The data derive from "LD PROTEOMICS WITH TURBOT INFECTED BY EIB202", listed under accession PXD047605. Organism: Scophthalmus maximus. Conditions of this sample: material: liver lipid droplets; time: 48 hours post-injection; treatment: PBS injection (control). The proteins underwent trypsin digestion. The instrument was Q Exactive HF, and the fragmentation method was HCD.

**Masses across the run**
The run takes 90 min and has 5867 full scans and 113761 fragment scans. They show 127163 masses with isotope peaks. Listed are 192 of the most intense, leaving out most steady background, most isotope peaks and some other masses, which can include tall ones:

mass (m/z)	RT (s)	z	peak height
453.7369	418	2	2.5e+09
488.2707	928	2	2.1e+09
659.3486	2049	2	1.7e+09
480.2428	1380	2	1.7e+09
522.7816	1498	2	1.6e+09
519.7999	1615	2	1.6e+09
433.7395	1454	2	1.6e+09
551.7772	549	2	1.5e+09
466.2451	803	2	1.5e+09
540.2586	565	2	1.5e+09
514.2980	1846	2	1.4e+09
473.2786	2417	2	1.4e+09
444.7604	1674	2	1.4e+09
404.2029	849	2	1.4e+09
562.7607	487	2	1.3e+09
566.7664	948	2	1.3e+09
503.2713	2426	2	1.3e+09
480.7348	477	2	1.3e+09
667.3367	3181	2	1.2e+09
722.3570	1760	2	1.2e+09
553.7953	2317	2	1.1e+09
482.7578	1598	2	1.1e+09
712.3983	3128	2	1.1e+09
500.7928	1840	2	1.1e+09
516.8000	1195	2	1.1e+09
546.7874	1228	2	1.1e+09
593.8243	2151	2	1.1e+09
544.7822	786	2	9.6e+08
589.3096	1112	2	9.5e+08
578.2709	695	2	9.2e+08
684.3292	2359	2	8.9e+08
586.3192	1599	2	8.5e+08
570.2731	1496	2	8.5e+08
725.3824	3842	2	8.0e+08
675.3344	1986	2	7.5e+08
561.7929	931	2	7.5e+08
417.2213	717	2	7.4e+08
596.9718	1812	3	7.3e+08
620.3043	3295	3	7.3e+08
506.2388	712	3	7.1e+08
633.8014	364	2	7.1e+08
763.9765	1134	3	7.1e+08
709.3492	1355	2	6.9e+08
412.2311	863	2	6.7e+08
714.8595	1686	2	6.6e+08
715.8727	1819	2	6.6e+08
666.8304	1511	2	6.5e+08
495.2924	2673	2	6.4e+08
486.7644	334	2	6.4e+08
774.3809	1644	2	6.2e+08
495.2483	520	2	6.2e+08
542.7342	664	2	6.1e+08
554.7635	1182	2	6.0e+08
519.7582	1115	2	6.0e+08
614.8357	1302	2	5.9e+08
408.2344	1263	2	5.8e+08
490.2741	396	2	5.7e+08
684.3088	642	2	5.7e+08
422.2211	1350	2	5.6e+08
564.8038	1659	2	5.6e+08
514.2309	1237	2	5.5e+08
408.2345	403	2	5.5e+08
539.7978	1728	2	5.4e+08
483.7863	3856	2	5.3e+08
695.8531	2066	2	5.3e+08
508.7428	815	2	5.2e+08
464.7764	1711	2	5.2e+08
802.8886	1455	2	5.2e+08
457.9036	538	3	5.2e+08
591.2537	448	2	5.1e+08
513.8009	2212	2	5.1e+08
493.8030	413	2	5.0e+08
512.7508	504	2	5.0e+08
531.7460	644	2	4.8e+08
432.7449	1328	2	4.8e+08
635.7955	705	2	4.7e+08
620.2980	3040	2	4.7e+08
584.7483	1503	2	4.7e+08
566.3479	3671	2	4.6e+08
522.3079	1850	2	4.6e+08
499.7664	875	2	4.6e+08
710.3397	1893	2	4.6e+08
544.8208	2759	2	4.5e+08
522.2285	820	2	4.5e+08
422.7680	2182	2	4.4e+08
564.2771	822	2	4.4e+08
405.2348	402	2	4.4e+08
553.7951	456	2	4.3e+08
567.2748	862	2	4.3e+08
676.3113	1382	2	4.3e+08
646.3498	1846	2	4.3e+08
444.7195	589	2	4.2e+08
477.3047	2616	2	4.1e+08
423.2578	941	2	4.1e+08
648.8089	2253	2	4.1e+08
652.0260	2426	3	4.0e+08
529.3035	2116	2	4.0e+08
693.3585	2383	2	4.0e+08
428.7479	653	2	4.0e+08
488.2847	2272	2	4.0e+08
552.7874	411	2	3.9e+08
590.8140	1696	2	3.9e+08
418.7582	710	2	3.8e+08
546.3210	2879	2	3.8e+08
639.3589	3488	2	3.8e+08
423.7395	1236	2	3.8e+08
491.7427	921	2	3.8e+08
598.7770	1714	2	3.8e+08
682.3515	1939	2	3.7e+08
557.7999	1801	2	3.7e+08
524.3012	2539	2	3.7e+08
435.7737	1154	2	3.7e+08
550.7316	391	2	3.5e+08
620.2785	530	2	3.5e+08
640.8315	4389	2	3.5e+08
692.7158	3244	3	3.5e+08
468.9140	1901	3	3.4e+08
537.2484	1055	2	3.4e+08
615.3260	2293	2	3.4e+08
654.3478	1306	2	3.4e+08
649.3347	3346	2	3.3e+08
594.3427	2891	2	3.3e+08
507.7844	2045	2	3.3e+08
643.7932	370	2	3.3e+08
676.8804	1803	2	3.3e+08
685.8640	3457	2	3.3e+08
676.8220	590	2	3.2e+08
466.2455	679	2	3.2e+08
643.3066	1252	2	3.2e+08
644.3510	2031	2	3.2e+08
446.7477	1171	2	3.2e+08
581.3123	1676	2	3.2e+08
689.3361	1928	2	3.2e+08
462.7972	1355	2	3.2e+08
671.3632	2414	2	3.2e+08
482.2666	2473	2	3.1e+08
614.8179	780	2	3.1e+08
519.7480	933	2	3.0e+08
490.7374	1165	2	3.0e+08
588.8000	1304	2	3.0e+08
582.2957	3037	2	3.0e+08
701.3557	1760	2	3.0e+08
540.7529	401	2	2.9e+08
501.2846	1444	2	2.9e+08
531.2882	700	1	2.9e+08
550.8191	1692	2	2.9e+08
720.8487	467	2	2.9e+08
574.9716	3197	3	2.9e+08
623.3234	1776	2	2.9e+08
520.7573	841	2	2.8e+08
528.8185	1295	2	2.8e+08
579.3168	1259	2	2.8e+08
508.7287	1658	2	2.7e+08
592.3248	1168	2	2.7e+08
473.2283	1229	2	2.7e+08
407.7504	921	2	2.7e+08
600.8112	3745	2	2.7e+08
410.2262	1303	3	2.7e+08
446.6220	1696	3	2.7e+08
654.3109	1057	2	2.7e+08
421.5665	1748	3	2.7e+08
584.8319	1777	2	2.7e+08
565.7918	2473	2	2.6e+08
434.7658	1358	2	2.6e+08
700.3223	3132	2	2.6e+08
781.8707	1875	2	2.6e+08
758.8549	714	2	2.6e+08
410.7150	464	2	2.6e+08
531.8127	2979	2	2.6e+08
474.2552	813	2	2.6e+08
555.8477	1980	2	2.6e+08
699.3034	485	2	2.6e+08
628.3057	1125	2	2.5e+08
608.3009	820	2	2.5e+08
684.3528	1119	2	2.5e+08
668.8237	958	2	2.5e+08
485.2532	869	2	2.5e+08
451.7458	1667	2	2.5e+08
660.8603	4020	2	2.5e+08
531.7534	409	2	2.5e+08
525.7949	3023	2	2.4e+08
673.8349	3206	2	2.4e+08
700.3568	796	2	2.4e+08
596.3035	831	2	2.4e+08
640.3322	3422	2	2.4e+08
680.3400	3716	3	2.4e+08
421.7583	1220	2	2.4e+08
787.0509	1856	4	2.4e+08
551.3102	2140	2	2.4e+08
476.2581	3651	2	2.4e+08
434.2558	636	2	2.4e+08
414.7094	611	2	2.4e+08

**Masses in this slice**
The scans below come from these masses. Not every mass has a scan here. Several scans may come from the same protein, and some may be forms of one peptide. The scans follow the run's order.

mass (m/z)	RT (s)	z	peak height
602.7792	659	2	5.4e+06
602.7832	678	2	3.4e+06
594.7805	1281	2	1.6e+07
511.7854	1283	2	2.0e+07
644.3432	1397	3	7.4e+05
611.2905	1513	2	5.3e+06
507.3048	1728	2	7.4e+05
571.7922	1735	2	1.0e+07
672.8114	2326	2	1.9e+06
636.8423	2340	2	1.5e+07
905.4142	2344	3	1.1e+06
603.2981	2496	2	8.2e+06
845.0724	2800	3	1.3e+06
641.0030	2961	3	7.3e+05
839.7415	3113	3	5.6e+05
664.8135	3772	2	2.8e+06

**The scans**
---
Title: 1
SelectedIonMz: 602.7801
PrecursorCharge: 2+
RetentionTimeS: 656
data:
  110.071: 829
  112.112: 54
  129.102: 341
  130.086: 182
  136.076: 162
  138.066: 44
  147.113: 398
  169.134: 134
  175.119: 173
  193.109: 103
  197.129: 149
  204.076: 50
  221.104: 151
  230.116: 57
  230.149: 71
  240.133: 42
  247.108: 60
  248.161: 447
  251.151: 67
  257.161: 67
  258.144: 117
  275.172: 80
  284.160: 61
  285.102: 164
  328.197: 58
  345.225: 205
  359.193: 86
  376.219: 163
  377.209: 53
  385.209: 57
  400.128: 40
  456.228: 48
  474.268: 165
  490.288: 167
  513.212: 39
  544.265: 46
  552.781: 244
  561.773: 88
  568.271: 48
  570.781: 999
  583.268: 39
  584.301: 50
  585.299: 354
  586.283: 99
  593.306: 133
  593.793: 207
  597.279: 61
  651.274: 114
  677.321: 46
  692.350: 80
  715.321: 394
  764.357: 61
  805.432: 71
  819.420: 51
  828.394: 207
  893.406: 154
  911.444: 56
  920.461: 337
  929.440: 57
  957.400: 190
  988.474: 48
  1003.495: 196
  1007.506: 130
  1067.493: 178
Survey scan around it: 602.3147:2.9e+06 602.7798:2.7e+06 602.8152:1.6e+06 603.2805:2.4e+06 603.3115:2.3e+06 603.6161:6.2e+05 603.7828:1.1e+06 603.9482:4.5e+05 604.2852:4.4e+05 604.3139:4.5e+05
Proposed sequence: HM[Oxidation]DLSDLETK
Conf.: 99%
Could also be: n/a
Peak labels: 147.113 y1, 248.161 y2, 490.288 y4, 692.350 y6, 805.432 y7, 920.461 y8, 1067.493 y9, 285.102 b2, 400.128 b3, 513.212 b4, 957.400 b8, 129.102 y1-H2O, 130.086 y1-NH3, 230.149 y2-H2O, 359.193 y3-H2O, 1003.495 y9-CH4SO, 221.104 b2-CH4SO, 651.274 b6-CH4SO, 764.357 b7-CH4SO, 893.406 b8-CH4SO, 570.781 precursor-CH4SO^2, 110.071 immonium H

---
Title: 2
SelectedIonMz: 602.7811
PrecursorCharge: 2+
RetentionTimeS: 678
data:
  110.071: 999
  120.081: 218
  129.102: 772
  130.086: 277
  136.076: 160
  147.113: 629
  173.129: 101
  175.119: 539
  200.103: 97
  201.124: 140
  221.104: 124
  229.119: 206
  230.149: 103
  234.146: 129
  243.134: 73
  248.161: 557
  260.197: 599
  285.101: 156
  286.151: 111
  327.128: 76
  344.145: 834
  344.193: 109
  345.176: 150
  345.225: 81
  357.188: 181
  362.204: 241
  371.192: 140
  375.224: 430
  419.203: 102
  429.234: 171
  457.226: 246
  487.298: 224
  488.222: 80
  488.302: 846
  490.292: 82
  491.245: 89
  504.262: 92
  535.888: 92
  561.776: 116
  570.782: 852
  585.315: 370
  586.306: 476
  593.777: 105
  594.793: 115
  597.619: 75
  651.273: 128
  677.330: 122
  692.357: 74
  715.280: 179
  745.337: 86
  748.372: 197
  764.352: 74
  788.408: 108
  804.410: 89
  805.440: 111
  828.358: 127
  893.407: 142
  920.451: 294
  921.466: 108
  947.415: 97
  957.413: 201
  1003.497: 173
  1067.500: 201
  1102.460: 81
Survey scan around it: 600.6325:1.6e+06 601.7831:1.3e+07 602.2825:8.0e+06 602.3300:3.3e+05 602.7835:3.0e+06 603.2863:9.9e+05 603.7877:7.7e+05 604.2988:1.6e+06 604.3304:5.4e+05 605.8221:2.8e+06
The same precursor as scan 1 and at about the same time. Recurring here: scan 1's b8, y1, y2, y4, y6, y7, y8 and y9.
Proposed sequence: HM[Oxidation]DLSDLETK
Conf.: 99%
Could also be: n/a
Peak labels: 147.113 y1, 248.161 y2, 490.292 y4, 692.357 y6, 805.440 y7, 920.451 y8, 1067.500 y9, 285.101 b2, 715.280 b6, 828.358 b7, 957.413 b8, 129.102 y1-H2O, 130.086 y1-NH3, 230.149 y2-H2O, 788.408 y7-NH3, 1003.497 y9-CH4SO, 221.104 b2-CH4SO, 893.407 b8-CH4SO, 570.782 precursor-CH4SO^2, 593.777 precursor-H2O^2, 110.071 immonium H

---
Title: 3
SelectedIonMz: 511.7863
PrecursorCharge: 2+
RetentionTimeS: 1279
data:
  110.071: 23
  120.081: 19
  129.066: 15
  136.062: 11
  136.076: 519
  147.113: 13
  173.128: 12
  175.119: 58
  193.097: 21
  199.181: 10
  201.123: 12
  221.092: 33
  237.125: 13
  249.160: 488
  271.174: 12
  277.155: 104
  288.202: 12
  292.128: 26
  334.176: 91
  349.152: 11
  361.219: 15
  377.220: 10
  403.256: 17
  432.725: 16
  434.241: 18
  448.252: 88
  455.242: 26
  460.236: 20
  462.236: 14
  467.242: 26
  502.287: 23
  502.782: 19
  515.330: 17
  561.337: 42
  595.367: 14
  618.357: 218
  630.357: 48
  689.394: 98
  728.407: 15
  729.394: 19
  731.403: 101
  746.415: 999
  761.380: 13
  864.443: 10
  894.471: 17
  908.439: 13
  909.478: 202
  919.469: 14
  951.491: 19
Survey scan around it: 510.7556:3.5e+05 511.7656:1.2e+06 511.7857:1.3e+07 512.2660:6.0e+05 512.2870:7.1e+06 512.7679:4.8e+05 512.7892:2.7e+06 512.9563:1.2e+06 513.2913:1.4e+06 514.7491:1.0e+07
Proposed sequence: LYGAGLSSVR
Conf.: 99%
Could also be: n/a
Peak labels: 175.119 y1, 361.219 y3, 448.252 y4, 561.337 y5, 618.357 y6, 689.394 y7, 746.415 y8, 909.478 y9, 455.242 y9^2, 277.155 b2, 334.176 b3, 462.236 b5, 728.407 y8-H2O, 729.394 y8-NH3, 249.160 a2, 434.241 a5, 502.782 precursor-H2O^2, 129.066 internal GA, 173.128 internal LS-CO, 193.097 internal YG-CO, 201.123 internal LS, 221.092 internal YG, 292.128 internal YGA, 349.152 internal YGAG, 136.076 immonium Y

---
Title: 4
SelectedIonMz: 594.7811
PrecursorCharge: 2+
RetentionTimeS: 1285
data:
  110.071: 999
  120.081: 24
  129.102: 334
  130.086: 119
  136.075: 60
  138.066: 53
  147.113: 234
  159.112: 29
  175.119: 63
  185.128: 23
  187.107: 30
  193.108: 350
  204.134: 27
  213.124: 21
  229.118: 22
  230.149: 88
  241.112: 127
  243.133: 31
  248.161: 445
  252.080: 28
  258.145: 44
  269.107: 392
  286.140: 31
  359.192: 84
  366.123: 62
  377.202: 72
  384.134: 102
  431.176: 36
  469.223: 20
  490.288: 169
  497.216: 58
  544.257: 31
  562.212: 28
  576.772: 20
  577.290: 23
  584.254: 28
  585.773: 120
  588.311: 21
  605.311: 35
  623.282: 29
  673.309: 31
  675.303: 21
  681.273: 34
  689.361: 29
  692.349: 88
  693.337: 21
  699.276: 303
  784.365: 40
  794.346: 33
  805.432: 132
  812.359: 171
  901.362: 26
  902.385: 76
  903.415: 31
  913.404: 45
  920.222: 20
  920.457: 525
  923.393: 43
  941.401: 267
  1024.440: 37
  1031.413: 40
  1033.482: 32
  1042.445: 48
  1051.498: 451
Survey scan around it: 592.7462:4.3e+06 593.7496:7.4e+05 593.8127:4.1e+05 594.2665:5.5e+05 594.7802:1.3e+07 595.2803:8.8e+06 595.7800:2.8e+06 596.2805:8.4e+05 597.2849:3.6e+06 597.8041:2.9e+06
Compared with scan 1, this peptide measures about 16.00 Da lighter. The peaks in common include that scan's y1, y2, y4, y6, y7 and y8. Shifted by that mass: that scan's b2 to 269.107, b3 to 384.134, b4 to 497.216, b8 to 941.401, y9 to 1051.498.
Proposed sequence: HMDLSDLETK
Conf.: 99%
Could also be: n/a
Peak labels: 147.113 y1, 248.161 y2, 377.202 y3, 490.288 y4, 605.311 y5, 692.349 y6, 805.432 y7, 920.457 y8, 1051.498 y9, 269.107 b2, 384.134 b3, 497.216 b4, 584.254 b5, 699.276 b6, 812.359 b7, 941.401 b8, 1042.445 b9, 129.102 y1-H2O, 130.086 y1-NH3, 230.149 y2-H2O, 359.192 y3-H2O, 1033.482 y9-H2O, 366.123 b3-H2O, 681.273 b6-H2O, 794.346 b7-H2O, 923.393 b8-H2O, 1024.440 b9-H2O, 241.112 a2, 469.223 a4, 784.365 a7, 913.404 a8, 585.773 precursor-H2O^2, 229.118 internal DL, 243.133 internal LE, 431.176 internal DLSD, 110.071 immonium H

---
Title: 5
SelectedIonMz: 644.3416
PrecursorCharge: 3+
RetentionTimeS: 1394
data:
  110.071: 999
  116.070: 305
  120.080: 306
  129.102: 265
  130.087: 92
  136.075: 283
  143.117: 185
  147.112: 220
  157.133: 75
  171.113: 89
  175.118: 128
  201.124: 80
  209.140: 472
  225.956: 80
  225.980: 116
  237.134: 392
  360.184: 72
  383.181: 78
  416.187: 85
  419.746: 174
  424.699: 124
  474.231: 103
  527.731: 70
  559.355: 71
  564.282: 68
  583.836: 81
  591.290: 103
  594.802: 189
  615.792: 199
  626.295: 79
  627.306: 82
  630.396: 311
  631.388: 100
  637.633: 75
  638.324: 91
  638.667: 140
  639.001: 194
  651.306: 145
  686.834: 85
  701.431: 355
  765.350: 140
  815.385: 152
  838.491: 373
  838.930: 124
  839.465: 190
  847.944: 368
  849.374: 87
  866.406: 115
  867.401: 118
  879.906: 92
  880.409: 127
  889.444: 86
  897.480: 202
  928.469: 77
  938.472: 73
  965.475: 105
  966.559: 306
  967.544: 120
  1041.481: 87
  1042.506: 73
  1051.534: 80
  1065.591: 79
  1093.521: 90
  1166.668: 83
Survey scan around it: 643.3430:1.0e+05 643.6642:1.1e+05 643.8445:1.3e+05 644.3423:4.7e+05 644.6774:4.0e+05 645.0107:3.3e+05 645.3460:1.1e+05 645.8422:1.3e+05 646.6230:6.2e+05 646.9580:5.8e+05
Proposed sequence: HVEEGNVTVQHAALSALR
Conf.: 99%
Could also be: n/a
Peak labels: 175.118 y1, 559.355 y5, 630.396 y6, 701.431 y7, 838.491 y8, 419.746 y8^2, 966.559 y9, 1166.668 y11, 583.836 y11^2, 847.944 y16^2, 897.480 y17^2, 237.134 b2, 765.350 b7, 383.181 b7^2, 866.406 b8, 965.475 b9, 1093.521 b10, 615.792 b11^2, 651.306 b12^2, 686.834 b13^2, 838.930 y16-H2O^2, 849.374 b8-NH3, 424.699 b8-H2O^2, 474.231 b9-H2O^2, 209.140 a2, 638.667 precursor-NH3^3, 201.124 internal VT, 110.071 immonium H, 639.001 precursor-NH3^3 13C, 867.401 b8 13C

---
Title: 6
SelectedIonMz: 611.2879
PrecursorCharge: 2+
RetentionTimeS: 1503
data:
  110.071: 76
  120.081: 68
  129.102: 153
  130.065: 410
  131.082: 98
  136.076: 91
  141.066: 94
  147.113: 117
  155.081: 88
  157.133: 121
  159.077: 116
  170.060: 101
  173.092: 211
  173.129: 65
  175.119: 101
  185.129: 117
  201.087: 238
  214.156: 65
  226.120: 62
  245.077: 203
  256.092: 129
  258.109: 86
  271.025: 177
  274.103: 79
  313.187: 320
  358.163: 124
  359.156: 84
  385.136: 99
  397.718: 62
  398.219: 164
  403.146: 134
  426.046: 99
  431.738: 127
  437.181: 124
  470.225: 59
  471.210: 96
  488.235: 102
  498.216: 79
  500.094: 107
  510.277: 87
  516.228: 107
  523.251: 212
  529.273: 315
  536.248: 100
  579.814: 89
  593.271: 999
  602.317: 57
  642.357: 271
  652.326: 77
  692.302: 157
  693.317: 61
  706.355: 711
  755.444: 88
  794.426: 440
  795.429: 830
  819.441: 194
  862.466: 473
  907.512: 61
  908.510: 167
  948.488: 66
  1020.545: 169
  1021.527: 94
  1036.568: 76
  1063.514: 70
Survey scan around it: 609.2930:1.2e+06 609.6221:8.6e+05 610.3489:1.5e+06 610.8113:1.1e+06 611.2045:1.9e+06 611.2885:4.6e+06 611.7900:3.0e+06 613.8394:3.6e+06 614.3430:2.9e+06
Proposed sequence: GTDELLGVM[Oxidation]DR
Conf.: 90%
Could also be: n/a
Peak labels: 175.119 y1, 437.181 y3, 536.248 y4, 593.271 y5, 706.355 y6, 819.441 y7, 948.488 y8, 1063.514 y9, 159.077 b2, 274.103 b3, 403.146 b4, 516.228 b5, 529.273 y5-CH4SO, 642.357 y6-CH4SO, 755.444 y7-CH4SO, 523.251 y9-H2O^2, 141.066 b2-H2O, 256.092 b3-H2O, 385.136 b4-H2O, 498.216 b5-H2O, 131.082 a2, 488.235 a5, 358.163 internal DEL
Probable second peptide in the scan: AEGTPLEFTQK, charge 2, m/z 610.81; its peaks: 147.113 y1, 201.087 b2, 258.109 b3, 359.156 b4, 652.326 y5, 862.466 y7

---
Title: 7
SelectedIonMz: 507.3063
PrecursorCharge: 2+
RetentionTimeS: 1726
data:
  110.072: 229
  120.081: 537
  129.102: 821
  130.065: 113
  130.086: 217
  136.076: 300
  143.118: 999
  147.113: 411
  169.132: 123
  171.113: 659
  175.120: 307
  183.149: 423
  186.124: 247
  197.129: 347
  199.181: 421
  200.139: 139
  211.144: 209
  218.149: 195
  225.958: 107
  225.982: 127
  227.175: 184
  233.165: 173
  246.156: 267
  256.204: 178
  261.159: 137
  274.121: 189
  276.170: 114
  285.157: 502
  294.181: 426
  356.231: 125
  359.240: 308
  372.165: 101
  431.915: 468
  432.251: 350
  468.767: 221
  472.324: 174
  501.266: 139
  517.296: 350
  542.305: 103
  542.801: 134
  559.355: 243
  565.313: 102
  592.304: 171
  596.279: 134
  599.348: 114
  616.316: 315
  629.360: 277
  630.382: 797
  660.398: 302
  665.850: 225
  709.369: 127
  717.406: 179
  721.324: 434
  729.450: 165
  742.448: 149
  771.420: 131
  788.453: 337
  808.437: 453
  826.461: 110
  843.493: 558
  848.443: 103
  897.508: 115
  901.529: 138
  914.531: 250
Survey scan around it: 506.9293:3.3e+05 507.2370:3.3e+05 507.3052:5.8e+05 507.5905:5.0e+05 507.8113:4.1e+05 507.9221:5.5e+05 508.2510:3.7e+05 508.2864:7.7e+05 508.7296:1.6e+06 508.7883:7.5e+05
Proposed sequence: VANVIAEVAK
Conf.: 90%
Could also be: n/a
Peak labels: 147.113 y1, 218.149 y2, 517.296 y5, 630.382 y6, 729.450 y7, 843.493 y8, 914.531 y9, 171.113 b2, 285.157 b3, 129.102 y1-H2O, 130.086 y1-NH3, 200.139 y2-H2O, 826.461 y8-NH3, 897.508 y9-NH3, 143.118 a2
Probable second peptide in the scan: AYHSWSETSILAR, charge 3, m/z 507.59; its peaks: 175.120 y1, 246.156 y2, 359.240 y3, 372.165 b3, 472.324 y4, 559.355 y5

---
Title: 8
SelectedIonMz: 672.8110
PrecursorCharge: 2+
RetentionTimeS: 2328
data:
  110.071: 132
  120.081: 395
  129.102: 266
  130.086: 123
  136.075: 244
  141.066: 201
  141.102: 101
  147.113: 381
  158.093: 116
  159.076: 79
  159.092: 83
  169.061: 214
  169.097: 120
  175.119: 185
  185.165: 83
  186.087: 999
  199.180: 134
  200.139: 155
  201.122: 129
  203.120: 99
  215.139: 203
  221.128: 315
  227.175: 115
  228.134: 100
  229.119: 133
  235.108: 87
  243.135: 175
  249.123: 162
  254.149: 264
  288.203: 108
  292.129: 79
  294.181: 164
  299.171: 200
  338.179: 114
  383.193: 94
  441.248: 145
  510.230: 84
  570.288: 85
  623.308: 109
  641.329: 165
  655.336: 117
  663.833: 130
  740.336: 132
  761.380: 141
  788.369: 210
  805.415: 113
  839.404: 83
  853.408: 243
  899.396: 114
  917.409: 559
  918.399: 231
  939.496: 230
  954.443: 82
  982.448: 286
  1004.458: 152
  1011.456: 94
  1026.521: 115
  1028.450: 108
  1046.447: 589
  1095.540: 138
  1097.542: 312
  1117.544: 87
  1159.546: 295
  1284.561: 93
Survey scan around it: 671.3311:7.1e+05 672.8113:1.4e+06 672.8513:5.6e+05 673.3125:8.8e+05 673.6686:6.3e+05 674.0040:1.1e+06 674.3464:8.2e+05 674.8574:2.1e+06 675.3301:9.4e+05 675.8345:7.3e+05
Proposed sequence: ANLEEM[Oxidation]AEFFK
Conf.: 99%
Could also be: n/a
Peak labels: 147.113 y1, 294.181 y2, 441.248 y3, 570.288 y4, 641.329 y5, 788.369 y6, 917.409 y7, 1046.447 y8, 1159.546 y9, 186.087 b2, 299.171 b3, 129.102 y1-H2O, 130.086 y1-NH3, 853.408 y7-CH4SO, 899.396 y7-H2O, 982.448 y8-CH4SO, 1028.450 y8-H2O, 1095.540 y9-CH4SO, 169.061 b2-NH3, 158.093 a2, 200.139 internal NL-CO, 215.139 internal LE-CO, 228.134 internal NL, 243.135 internal LE, 120.081 immonium F

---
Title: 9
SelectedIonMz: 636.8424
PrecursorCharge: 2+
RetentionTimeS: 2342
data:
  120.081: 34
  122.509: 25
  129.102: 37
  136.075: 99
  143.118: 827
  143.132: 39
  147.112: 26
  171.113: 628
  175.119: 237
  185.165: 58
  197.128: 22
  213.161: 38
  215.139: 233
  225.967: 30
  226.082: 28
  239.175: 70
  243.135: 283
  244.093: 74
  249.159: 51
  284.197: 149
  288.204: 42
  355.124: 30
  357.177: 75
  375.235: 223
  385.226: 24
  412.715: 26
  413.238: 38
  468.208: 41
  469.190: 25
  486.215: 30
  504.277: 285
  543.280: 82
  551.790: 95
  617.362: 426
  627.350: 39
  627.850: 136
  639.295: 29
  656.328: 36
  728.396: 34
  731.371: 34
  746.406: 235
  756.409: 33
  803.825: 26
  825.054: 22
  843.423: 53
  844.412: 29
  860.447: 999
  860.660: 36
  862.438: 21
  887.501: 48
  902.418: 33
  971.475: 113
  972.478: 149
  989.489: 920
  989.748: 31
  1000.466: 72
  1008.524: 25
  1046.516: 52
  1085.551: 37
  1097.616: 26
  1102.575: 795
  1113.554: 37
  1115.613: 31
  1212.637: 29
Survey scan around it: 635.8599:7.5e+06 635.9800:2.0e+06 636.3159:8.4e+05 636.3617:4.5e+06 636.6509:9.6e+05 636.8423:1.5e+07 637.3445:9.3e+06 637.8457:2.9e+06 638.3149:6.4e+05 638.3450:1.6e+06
Proposed sequence: AVLENELESIR
Conf.: 99%
Could also be: n/a
Peak labels: 175.119 y1, 288.204 y2, 375.235 y3, 504.277 y4, 617.362 y5, 746.406 y6, 860.447 y7, 989.489 y8, 1102.575 y9, 551.790 y9^2, 171.113 b2, 284.197 b3, 413.238 b4, 656.328 b6, 728.396 y6-H2O, 843.423 y7-NH3, 971.475 y8-H2O, 1085.551 y9-NH3, 543.280 y9-NH3^2, 639.295 b6-NH3, 143.118 a2, 185.165 internal VL-CO, 213.161 internal VL, 215.139 internal LE-CO, 226.082 internal EN-H2O, 243.135 internal LE, 244.093 internal EN, 357.177 internal LEN

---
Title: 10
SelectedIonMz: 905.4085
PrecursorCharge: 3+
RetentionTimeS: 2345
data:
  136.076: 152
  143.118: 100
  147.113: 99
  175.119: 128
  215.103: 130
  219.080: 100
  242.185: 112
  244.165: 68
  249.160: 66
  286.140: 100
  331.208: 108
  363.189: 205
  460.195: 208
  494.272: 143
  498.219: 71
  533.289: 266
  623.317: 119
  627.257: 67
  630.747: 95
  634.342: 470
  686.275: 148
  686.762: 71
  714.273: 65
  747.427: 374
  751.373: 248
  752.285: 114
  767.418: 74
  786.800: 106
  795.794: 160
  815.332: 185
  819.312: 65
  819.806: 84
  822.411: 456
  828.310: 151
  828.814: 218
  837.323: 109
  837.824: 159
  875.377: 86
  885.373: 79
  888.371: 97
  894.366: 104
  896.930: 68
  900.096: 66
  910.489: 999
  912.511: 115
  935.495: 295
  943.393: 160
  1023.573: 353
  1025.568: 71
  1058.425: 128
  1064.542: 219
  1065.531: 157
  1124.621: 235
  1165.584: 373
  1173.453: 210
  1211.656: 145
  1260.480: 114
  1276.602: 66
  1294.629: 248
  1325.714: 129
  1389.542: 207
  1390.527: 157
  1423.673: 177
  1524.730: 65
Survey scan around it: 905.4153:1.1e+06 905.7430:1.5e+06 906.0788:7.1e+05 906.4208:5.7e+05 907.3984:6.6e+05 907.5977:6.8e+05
Proposed sequence: DMGRPEEQDDSENSTIYITGLSEK
Conf.: 99%
Could also be: n/a
Peak labels: 147.113 y1, 363.189 y3, 533.289 y5, 634.342 y6, 747.427 y7, 910.489 y8, 1023.573 y9, 1124.621 y10, 1211.656 y11, 1325.714 y12, 460.195 b4, 815.332 b7, 943.393 b8, 1058.425 b9, 1173.453 b10, 1260.480 b11, 630.747 b11^2, 1389.542 b12, 752.285 b13^2, 795.794 b14^2, 1524.730 y14-NH3, 686.762 b12-NH3^2, 786.800 b14-H2O^2, 837.323 b15-H2O^2, 837.824 b15-NH3^2, 894.366 b16-NH3^2, 219.080 a2, 136.076 immonium Y
Probable second peptide in the scan: VDATEETELAQEYGVR, charge 2, m/z 905.43; its peaks: 175.119 y1, 215.103 b2, 286.140 b3, 331.208 y3, 494.272 y4, 623.317 y5, 751.373 y6, 822.411 y7, 935.495 y8, 1064.542 y9, 1165.584 y10, 1294.629 y11, 1423.673 y12

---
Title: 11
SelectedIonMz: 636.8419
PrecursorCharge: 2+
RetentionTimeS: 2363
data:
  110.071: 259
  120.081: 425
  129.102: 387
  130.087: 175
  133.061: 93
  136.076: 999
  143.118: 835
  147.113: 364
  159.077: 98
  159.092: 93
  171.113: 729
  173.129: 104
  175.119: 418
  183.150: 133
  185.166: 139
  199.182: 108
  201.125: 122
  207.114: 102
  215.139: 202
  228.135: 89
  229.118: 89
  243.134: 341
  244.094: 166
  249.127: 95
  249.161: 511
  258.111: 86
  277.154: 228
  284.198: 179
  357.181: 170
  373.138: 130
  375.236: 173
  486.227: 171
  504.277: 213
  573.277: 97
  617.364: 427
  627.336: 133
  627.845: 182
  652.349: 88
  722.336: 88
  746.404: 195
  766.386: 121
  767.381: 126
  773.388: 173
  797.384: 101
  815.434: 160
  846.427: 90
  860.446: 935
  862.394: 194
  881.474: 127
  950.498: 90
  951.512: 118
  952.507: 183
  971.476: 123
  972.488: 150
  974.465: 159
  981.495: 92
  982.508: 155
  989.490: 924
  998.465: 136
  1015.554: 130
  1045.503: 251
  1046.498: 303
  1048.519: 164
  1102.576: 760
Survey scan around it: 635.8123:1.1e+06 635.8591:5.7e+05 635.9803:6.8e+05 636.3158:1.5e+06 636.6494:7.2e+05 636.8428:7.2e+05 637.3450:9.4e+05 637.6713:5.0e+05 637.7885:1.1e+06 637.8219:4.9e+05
Same precursor as scan 9 and at about the same time. Shared peaks include scan 9's y1, y3, y4, y5, y6, y7, y8 and y9.
Proposed sequence: AVLENELESIR
Conf.: 99%
Could also be: n/a
Peak labels: 175.119 y1, 375.236 y3, 504.277 y4, 617.364 y5, 746.404 y6, 860.446 y7, 989.490 y8, 1102.576 y9, 171.113 b2, 284.198 b3, 971.476 y8-H2O, 143.118 a2, 627.845 precursor-H2O^2, 373.138 internal ENE, 972.488 y8-H2O 13C

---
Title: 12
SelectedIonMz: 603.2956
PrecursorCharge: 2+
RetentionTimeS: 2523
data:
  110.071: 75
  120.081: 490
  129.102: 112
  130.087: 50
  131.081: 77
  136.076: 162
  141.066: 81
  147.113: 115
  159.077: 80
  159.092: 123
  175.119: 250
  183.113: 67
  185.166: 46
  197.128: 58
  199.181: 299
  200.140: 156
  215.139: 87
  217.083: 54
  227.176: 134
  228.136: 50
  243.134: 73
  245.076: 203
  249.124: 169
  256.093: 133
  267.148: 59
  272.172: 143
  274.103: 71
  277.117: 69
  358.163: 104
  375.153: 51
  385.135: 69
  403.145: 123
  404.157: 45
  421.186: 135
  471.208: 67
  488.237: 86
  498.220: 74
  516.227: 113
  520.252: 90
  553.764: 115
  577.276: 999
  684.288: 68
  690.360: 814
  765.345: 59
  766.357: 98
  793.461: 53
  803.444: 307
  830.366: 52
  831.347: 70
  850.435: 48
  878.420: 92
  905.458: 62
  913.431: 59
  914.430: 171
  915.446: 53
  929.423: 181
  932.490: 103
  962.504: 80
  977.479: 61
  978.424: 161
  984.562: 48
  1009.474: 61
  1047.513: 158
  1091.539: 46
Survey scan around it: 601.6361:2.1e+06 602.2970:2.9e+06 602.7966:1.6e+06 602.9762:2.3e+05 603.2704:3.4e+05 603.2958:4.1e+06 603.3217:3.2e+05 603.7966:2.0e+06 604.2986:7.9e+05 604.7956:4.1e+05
Relative to scan 6, the neutral mass is about 15.98 Da lighter. Recurring here: scan 6's b2, b3, b4, b5 and y1. Moved by the same mass: that scan's y3 to 421.186, y4 to 520.252, y5 to 577.276, y6 to 690.360, y7 to 803.444.
Proposed sequence: GTDELLGVMDR
Conf.: 99%
Could also be: n/a
Peak labels: 175.119 y1, 421.186 y3, 520.252 y4, 577.276 y5, 690.360 y6, 803.444 y7, 932.490 y8, 1047.513 y9, 159.077 b2, 274.103 b3, 403.145 b4, 516.227 b5, 404.157 y3-NH3, 141.066 b2-H2O, 256.093 b3-H2O, 385.135 b4-H2O, 498.220 b5-H2O, 131.081 a2, 375.153 a4, 488.237 a5, 199.181 internal LL-CO, 215.139 internal EL-CO, 217.083 internal TD, 227.176 internal LL, 243.134 internal EL, 245.076 internal DE, 358.163 internal DEL

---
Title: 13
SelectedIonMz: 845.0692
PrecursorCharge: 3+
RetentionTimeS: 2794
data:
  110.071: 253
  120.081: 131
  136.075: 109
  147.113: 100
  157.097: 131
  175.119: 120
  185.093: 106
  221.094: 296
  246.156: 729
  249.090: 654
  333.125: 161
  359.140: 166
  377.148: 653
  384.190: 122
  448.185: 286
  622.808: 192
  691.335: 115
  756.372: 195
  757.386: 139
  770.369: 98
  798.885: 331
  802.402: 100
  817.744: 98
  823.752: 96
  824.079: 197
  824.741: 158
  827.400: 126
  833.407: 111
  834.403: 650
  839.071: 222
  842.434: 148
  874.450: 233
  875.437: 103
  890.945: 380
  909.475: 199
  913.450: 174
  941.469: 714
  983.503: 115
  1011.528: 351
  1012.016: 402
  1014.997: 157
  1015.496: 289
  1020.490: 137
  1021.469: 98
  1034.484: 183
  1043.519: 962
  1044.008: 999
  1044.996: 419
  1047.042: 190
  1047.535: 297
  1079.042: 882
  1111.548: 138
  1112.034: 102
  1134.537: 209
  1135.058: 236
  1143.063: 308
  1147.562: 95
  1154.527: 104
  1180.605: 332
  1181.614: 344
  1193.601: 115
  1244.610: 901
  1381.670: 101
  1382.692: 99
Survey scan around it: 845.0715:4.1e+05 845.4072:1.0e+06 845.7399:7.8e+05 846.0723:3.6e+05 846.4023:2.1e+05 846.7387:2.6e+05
Proposed sequence: M[Oxidation]TQAGFTIAGSAHPIC[Carbamidomethyl]PVM[Oxidation]LGDAR
Conf.: 99%
Could also be: n/a
Peak labels: 175.119 y1, 246.156 y2, 874.450 y8, 1034.484 y9, 1147.562 y10, 1244.610 y11, 622.808 y11^2, 1381.670 y12, 691.335 y12^2, 770.369 y14^2, 798.885 y15^2, 834.403 y16^2, 890.945 y17^2, 941.469 y18^2, 1014.997 y19^2, 1043.519 y20^2, 1079.042 y21^2, 1143.063 y22^2, 249.090 b2, 377.148 b3, 448.185 b4, 802.402 y16-CH4SO^2, 909.475 y18-CH4SO^2, 185.093 b2-CH4SO, 359.140 b3-H2O, 384.190 b4-CH4SO, 1134.537 b12-H2O, 221.094 a2, 839.071 precursor-H2O^3, 110.071 immonium H, 120.081 immonium F, 1015.496 y19^2 13C

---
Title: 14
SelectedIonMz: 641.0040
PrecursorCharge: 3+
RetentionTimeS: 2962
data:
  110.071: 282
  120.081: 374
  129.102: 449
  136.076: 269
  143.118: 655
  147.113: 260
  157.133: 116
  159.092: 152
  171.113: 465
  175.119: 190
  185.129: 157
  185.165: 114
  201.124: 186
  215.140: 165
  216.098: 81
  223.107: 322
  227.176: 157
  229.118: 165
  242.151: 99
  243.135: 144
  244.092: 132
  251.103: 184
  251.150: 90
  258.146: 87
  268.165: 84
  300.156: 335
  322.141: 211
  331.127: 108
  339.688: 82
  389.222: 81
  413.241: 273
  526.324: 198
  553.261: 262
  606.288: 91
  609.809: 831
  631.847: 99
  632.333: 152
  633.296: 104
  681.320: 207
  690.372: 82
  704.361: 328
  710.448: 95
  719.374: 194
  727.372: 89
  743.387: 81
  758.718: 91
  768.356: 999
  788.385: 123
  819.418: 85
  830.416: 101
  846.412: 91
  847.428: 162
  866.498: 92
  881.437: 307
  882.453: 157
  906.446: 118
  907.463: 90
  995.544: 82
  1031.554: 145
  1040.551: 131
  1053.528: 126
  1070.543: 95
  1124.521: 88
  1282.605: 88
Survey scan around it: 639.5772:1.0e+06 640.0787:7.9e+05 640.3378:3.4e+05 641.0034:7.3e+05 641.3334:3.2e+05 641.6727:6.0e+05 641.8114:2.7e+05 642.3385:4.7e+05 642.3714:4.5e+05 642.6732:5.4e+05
Proposed sequence: AVELLLASNEISQSM[Oxidation]TAK
Conf.: 99%
Could also be: n/a
Peak labels: 147.113 y1, 553.261 y5, 681.320 y6, 768.356 y7, 881.437 y8, 1124.521 y10, 606.288 y11^2, 1282.605 y12, 171.113 b2, 300.156 b3, 413.241 b4, 526.324 b5, 710.448 b7, 1040.551 b10, 129.102 y1-H2O, 201.124 y2-NH3, 704.361 y7-CH4SO, 633.296 y12-NH3^2, 143.118 a2, 331.127 internal SNE
Probable second peptide in the scan: SYALQLSDWAK, charge 2, m/z 641.33; its peaks: 251.103 b2, 322.141 b3, 719.374 y6, 847.428 y7, 1031.554 y9

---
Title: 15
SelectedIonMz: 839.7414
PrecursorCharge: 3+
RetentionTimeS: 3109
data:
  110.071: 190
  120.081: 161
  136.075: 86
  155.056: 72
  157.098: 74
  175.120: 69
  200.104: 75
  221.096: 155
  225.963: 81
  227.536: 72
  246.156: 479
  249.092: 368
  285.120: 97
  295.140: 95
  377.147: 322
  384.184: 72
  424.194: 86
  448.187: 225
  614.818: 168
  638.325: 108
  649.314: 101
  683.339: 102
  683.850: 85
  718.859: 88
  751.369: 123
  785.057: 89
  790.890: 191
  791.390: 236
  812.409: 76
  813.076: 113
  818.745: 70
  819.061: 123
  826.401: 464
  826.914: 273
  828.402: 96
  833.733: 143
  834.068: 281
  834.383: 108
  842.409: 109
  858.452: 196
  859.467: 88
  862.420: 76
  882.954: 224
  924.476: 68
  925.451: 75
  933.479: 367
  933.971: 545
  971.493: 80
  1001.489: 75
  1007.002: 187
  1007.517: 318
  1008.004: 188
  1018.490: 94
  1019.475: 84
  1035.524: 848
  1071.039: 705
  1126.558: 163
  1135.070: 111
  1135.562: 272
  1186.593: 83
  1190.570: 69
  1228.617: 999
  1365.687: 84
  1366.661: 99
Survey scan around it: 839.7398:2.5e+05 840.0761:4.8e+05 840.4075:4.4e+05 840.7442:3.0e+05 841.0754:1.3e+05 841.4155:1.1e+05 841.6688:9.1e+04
Against scan 13, the neutral mass is about 15.98 Da lighter. Recurring here: that scan's b2, b3, b4, y1 and y2. Moved by the same mass, divided by the ion's charge: scan 13's y8 to 858.452, y9 to 1018.490, y11 to 1228.617, y11^2 to 614.818, y12 to 1365.687.
Proposed sequence: M[Oxidation]TQAGFTIAGSAHPIC[Carbamidomethyl]PVMLGDAR
Conf.: 99%
Could also be: n/a
Peak labels: 175.120 y1, 246.156 y2, 858.452 y8, 1018.490 y9, 1228.617 y11, 614.818 y11^2, 1365.687 y12, 683.339 y12^2, 718.859 y13^2, 790.890 y15^2, 826.401 y16^2, 882.954 y17^2, 933.479 y18^2, 1007.002 y19^2, 1035.524 y20^2, 1071.039 y21^2, 1135.070 y22^2, 249.092 b2, 377.147 b3, 448.187 b4, 924.476 y18-H2O^2, 1126.558 y22-NH3^2, 221.096 a2, 833.733 precursor-H2O^3, 834.068 precursor-NH3^3, 200.104 internal QA, 110.071 immonium H, 120.081 immonium F, 791.390 y15^2 13C, 1135.562 y22^2 13C

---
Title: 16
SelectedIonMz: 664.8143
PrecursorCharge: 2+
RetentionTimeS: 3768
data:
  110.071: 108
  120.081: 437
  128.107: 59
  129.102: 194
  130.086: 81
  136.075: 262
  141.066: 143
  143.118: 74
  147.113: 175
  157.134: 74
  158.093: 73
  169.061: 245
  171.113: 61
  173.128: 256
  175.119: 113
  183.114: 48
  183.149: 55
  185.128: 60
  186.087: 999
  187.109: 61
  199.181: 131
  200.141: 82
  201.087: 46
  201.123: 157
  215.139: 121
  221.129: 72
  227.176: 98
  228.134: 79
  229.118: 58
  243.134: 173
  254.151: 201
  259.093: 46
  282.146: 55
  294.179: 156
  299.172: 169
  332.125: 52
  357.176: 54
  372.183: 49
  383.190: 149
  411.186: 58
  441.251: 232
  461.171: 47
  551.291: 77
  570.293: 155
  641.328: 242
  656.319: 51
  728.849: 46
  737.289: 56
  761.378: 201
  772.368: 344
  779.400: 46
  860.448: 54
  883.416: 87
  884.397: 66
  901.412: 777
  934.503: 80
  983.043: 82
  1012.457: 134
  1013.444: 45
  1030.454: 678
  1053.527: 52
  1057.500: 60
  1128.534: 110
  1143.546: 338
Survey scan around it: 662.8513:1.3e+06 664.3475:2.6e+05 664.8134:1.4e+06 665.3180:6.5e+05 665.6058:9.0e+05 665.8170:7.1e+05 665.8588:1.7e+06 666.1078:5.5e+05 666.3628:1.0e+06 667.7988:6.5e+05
Against scan 8, this peptide measures about 15.99 Da lighter. The peaks in common include that scan's b2, b3, y1, y2, y3, y4 and y5. Shifted by that mass: scan 8's y6 to 772.368, y7 to 901.412, y8 to 1030.454, y9 to 1143.546.
Proposed sequence: ANLEEMAEFFK
Conf.: 99%
Could also be: n/a
Peak labels: 147.113 y1, 294.179 y2, 441.251 y3, 570.293 y4, 641.328 y5, 772.368 y6, 901.412 y7, 1030.454 y8, 1143.546 y9, 186.087 b2, 299.172 b3, 129.102 y1-H2O, 130.086 y1-NH3, 169.061 b2-NH3, 282.146 b3-NH3, 411.186 b4-NH3, 158.093 a2, 200.141 internal NL-CO, 201.087 internal AE, 215.139 internal LE-CO, 228.134 internal NL, 243.134 internal LE, 259.093 internal EE, 332.125 internal EMA, 357.176 internal NLE, 461.171 internal EEMA, 120.081 immonium F

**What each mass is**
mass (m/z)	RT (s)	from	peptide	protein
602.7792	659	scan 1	HM[Oxidation]DLSDLETK	2-amino-3-ketobutyrate coenzyme A ligase, mitochondrial (A0A6A4SKJ2)
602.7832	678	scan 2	HM[Oxidation]DLSDLETK	2-amino-3-ketobutyrate coenzyme A ligase, mitochondrial (A0A6A4SKJ2)
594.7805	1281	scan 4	HMDLSDLETK	2-amino-3-ketobutyrate coenzyme A ligase, mitochondrial (A0A6A4SKJ2)
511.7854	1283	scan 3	LYGAGLSSVR	2-amino-3-ketobutyrate coenzyme A ligase, mitochondrial (A0A6A4SKJ2)
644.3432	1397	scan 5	HVEEGNVTVQHAALSALR	rap1gds1
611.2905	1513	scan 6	GTDELLGVM[Oxidation]DR	2-amino-3-ketobutyrate coenzyme A ligase, mitochondrial (A0A6A4SKJ2)
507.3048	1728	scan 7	VANVIAEVAK	rap1gds1
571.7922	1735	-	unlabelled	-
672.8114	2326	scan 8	ANLEEM[Oxidation]AEFFK	RNA-binding protein EWS (A0A6A4SS40)
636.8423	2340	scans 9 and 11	AVLENELESIR	2-amino-3-ketobutyrate coenzyme A ligase, mitochondrial (A0A6A4SKJ2)
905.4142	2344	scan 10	DMGRPEEQDDSENSTIYITGLSEK	RNA-binding protein EWS (A0A6A4SS40)
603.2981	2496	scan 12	GTDELLGVMDR	2-amino-3-ketobutyrate coenzyme A ligase, mitochondrial (A0A6A4SKJ2)
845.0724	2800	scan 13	M[Oxidation]TQAGFTIAGSAHPIC[Carbamidomethyl]PVM[Oxidation]LGDAR	2-amino-3-ketobutyrate coenzyme A ligase, mitochondrial (A0A6A4SKJ2)
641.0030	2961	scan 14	AVELLLASNEISQSM[Oxidation]TAK	2-amino-3-ketobutyrate coenzyme A ligase, mitochondrial (A0A6A4SKJ2)
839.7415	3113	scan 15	M[Oxidation]TQAGFTIAGSAHPIC[Carbamidomethyl]PVMLGDAR	2-amino-3-ketobutyrate coenzyme A ligase, mitochondrial (A0A6A4SKJ2)
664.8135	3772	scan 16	ANLEEMAEFFK	RNA-binding protein EWS (A0A6A4SS40)

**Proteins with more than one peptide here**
- Scans 1, 2, 3, 4, 6, 9, 11, 12, 13, 14 and 15: 6 peptides of 2-amino-3-ketobutyrate coenzyme A ligase, mitochondrial (F2P81_014660, A0A6A4SKJ2). These scans cover residues 672-682, 737-746, 821-830, 888-898, 952-969 and 977-1000 of its 1062 residues.
- Scans 5 and 7: 2 peptides of Rap1 GTPase-GDP dissociation stimulator 1-A (rap1gds1, A0A2U9BAS0). These scans cover residues 68-77 and 369-386 of its 607 residues.
- Scans 8, 10 and 16: 2 peptides of RNA-binding protein EWS (F2P81_013930, A0A6A4SS40). These scans cover residues 341-375 of its 634 residues.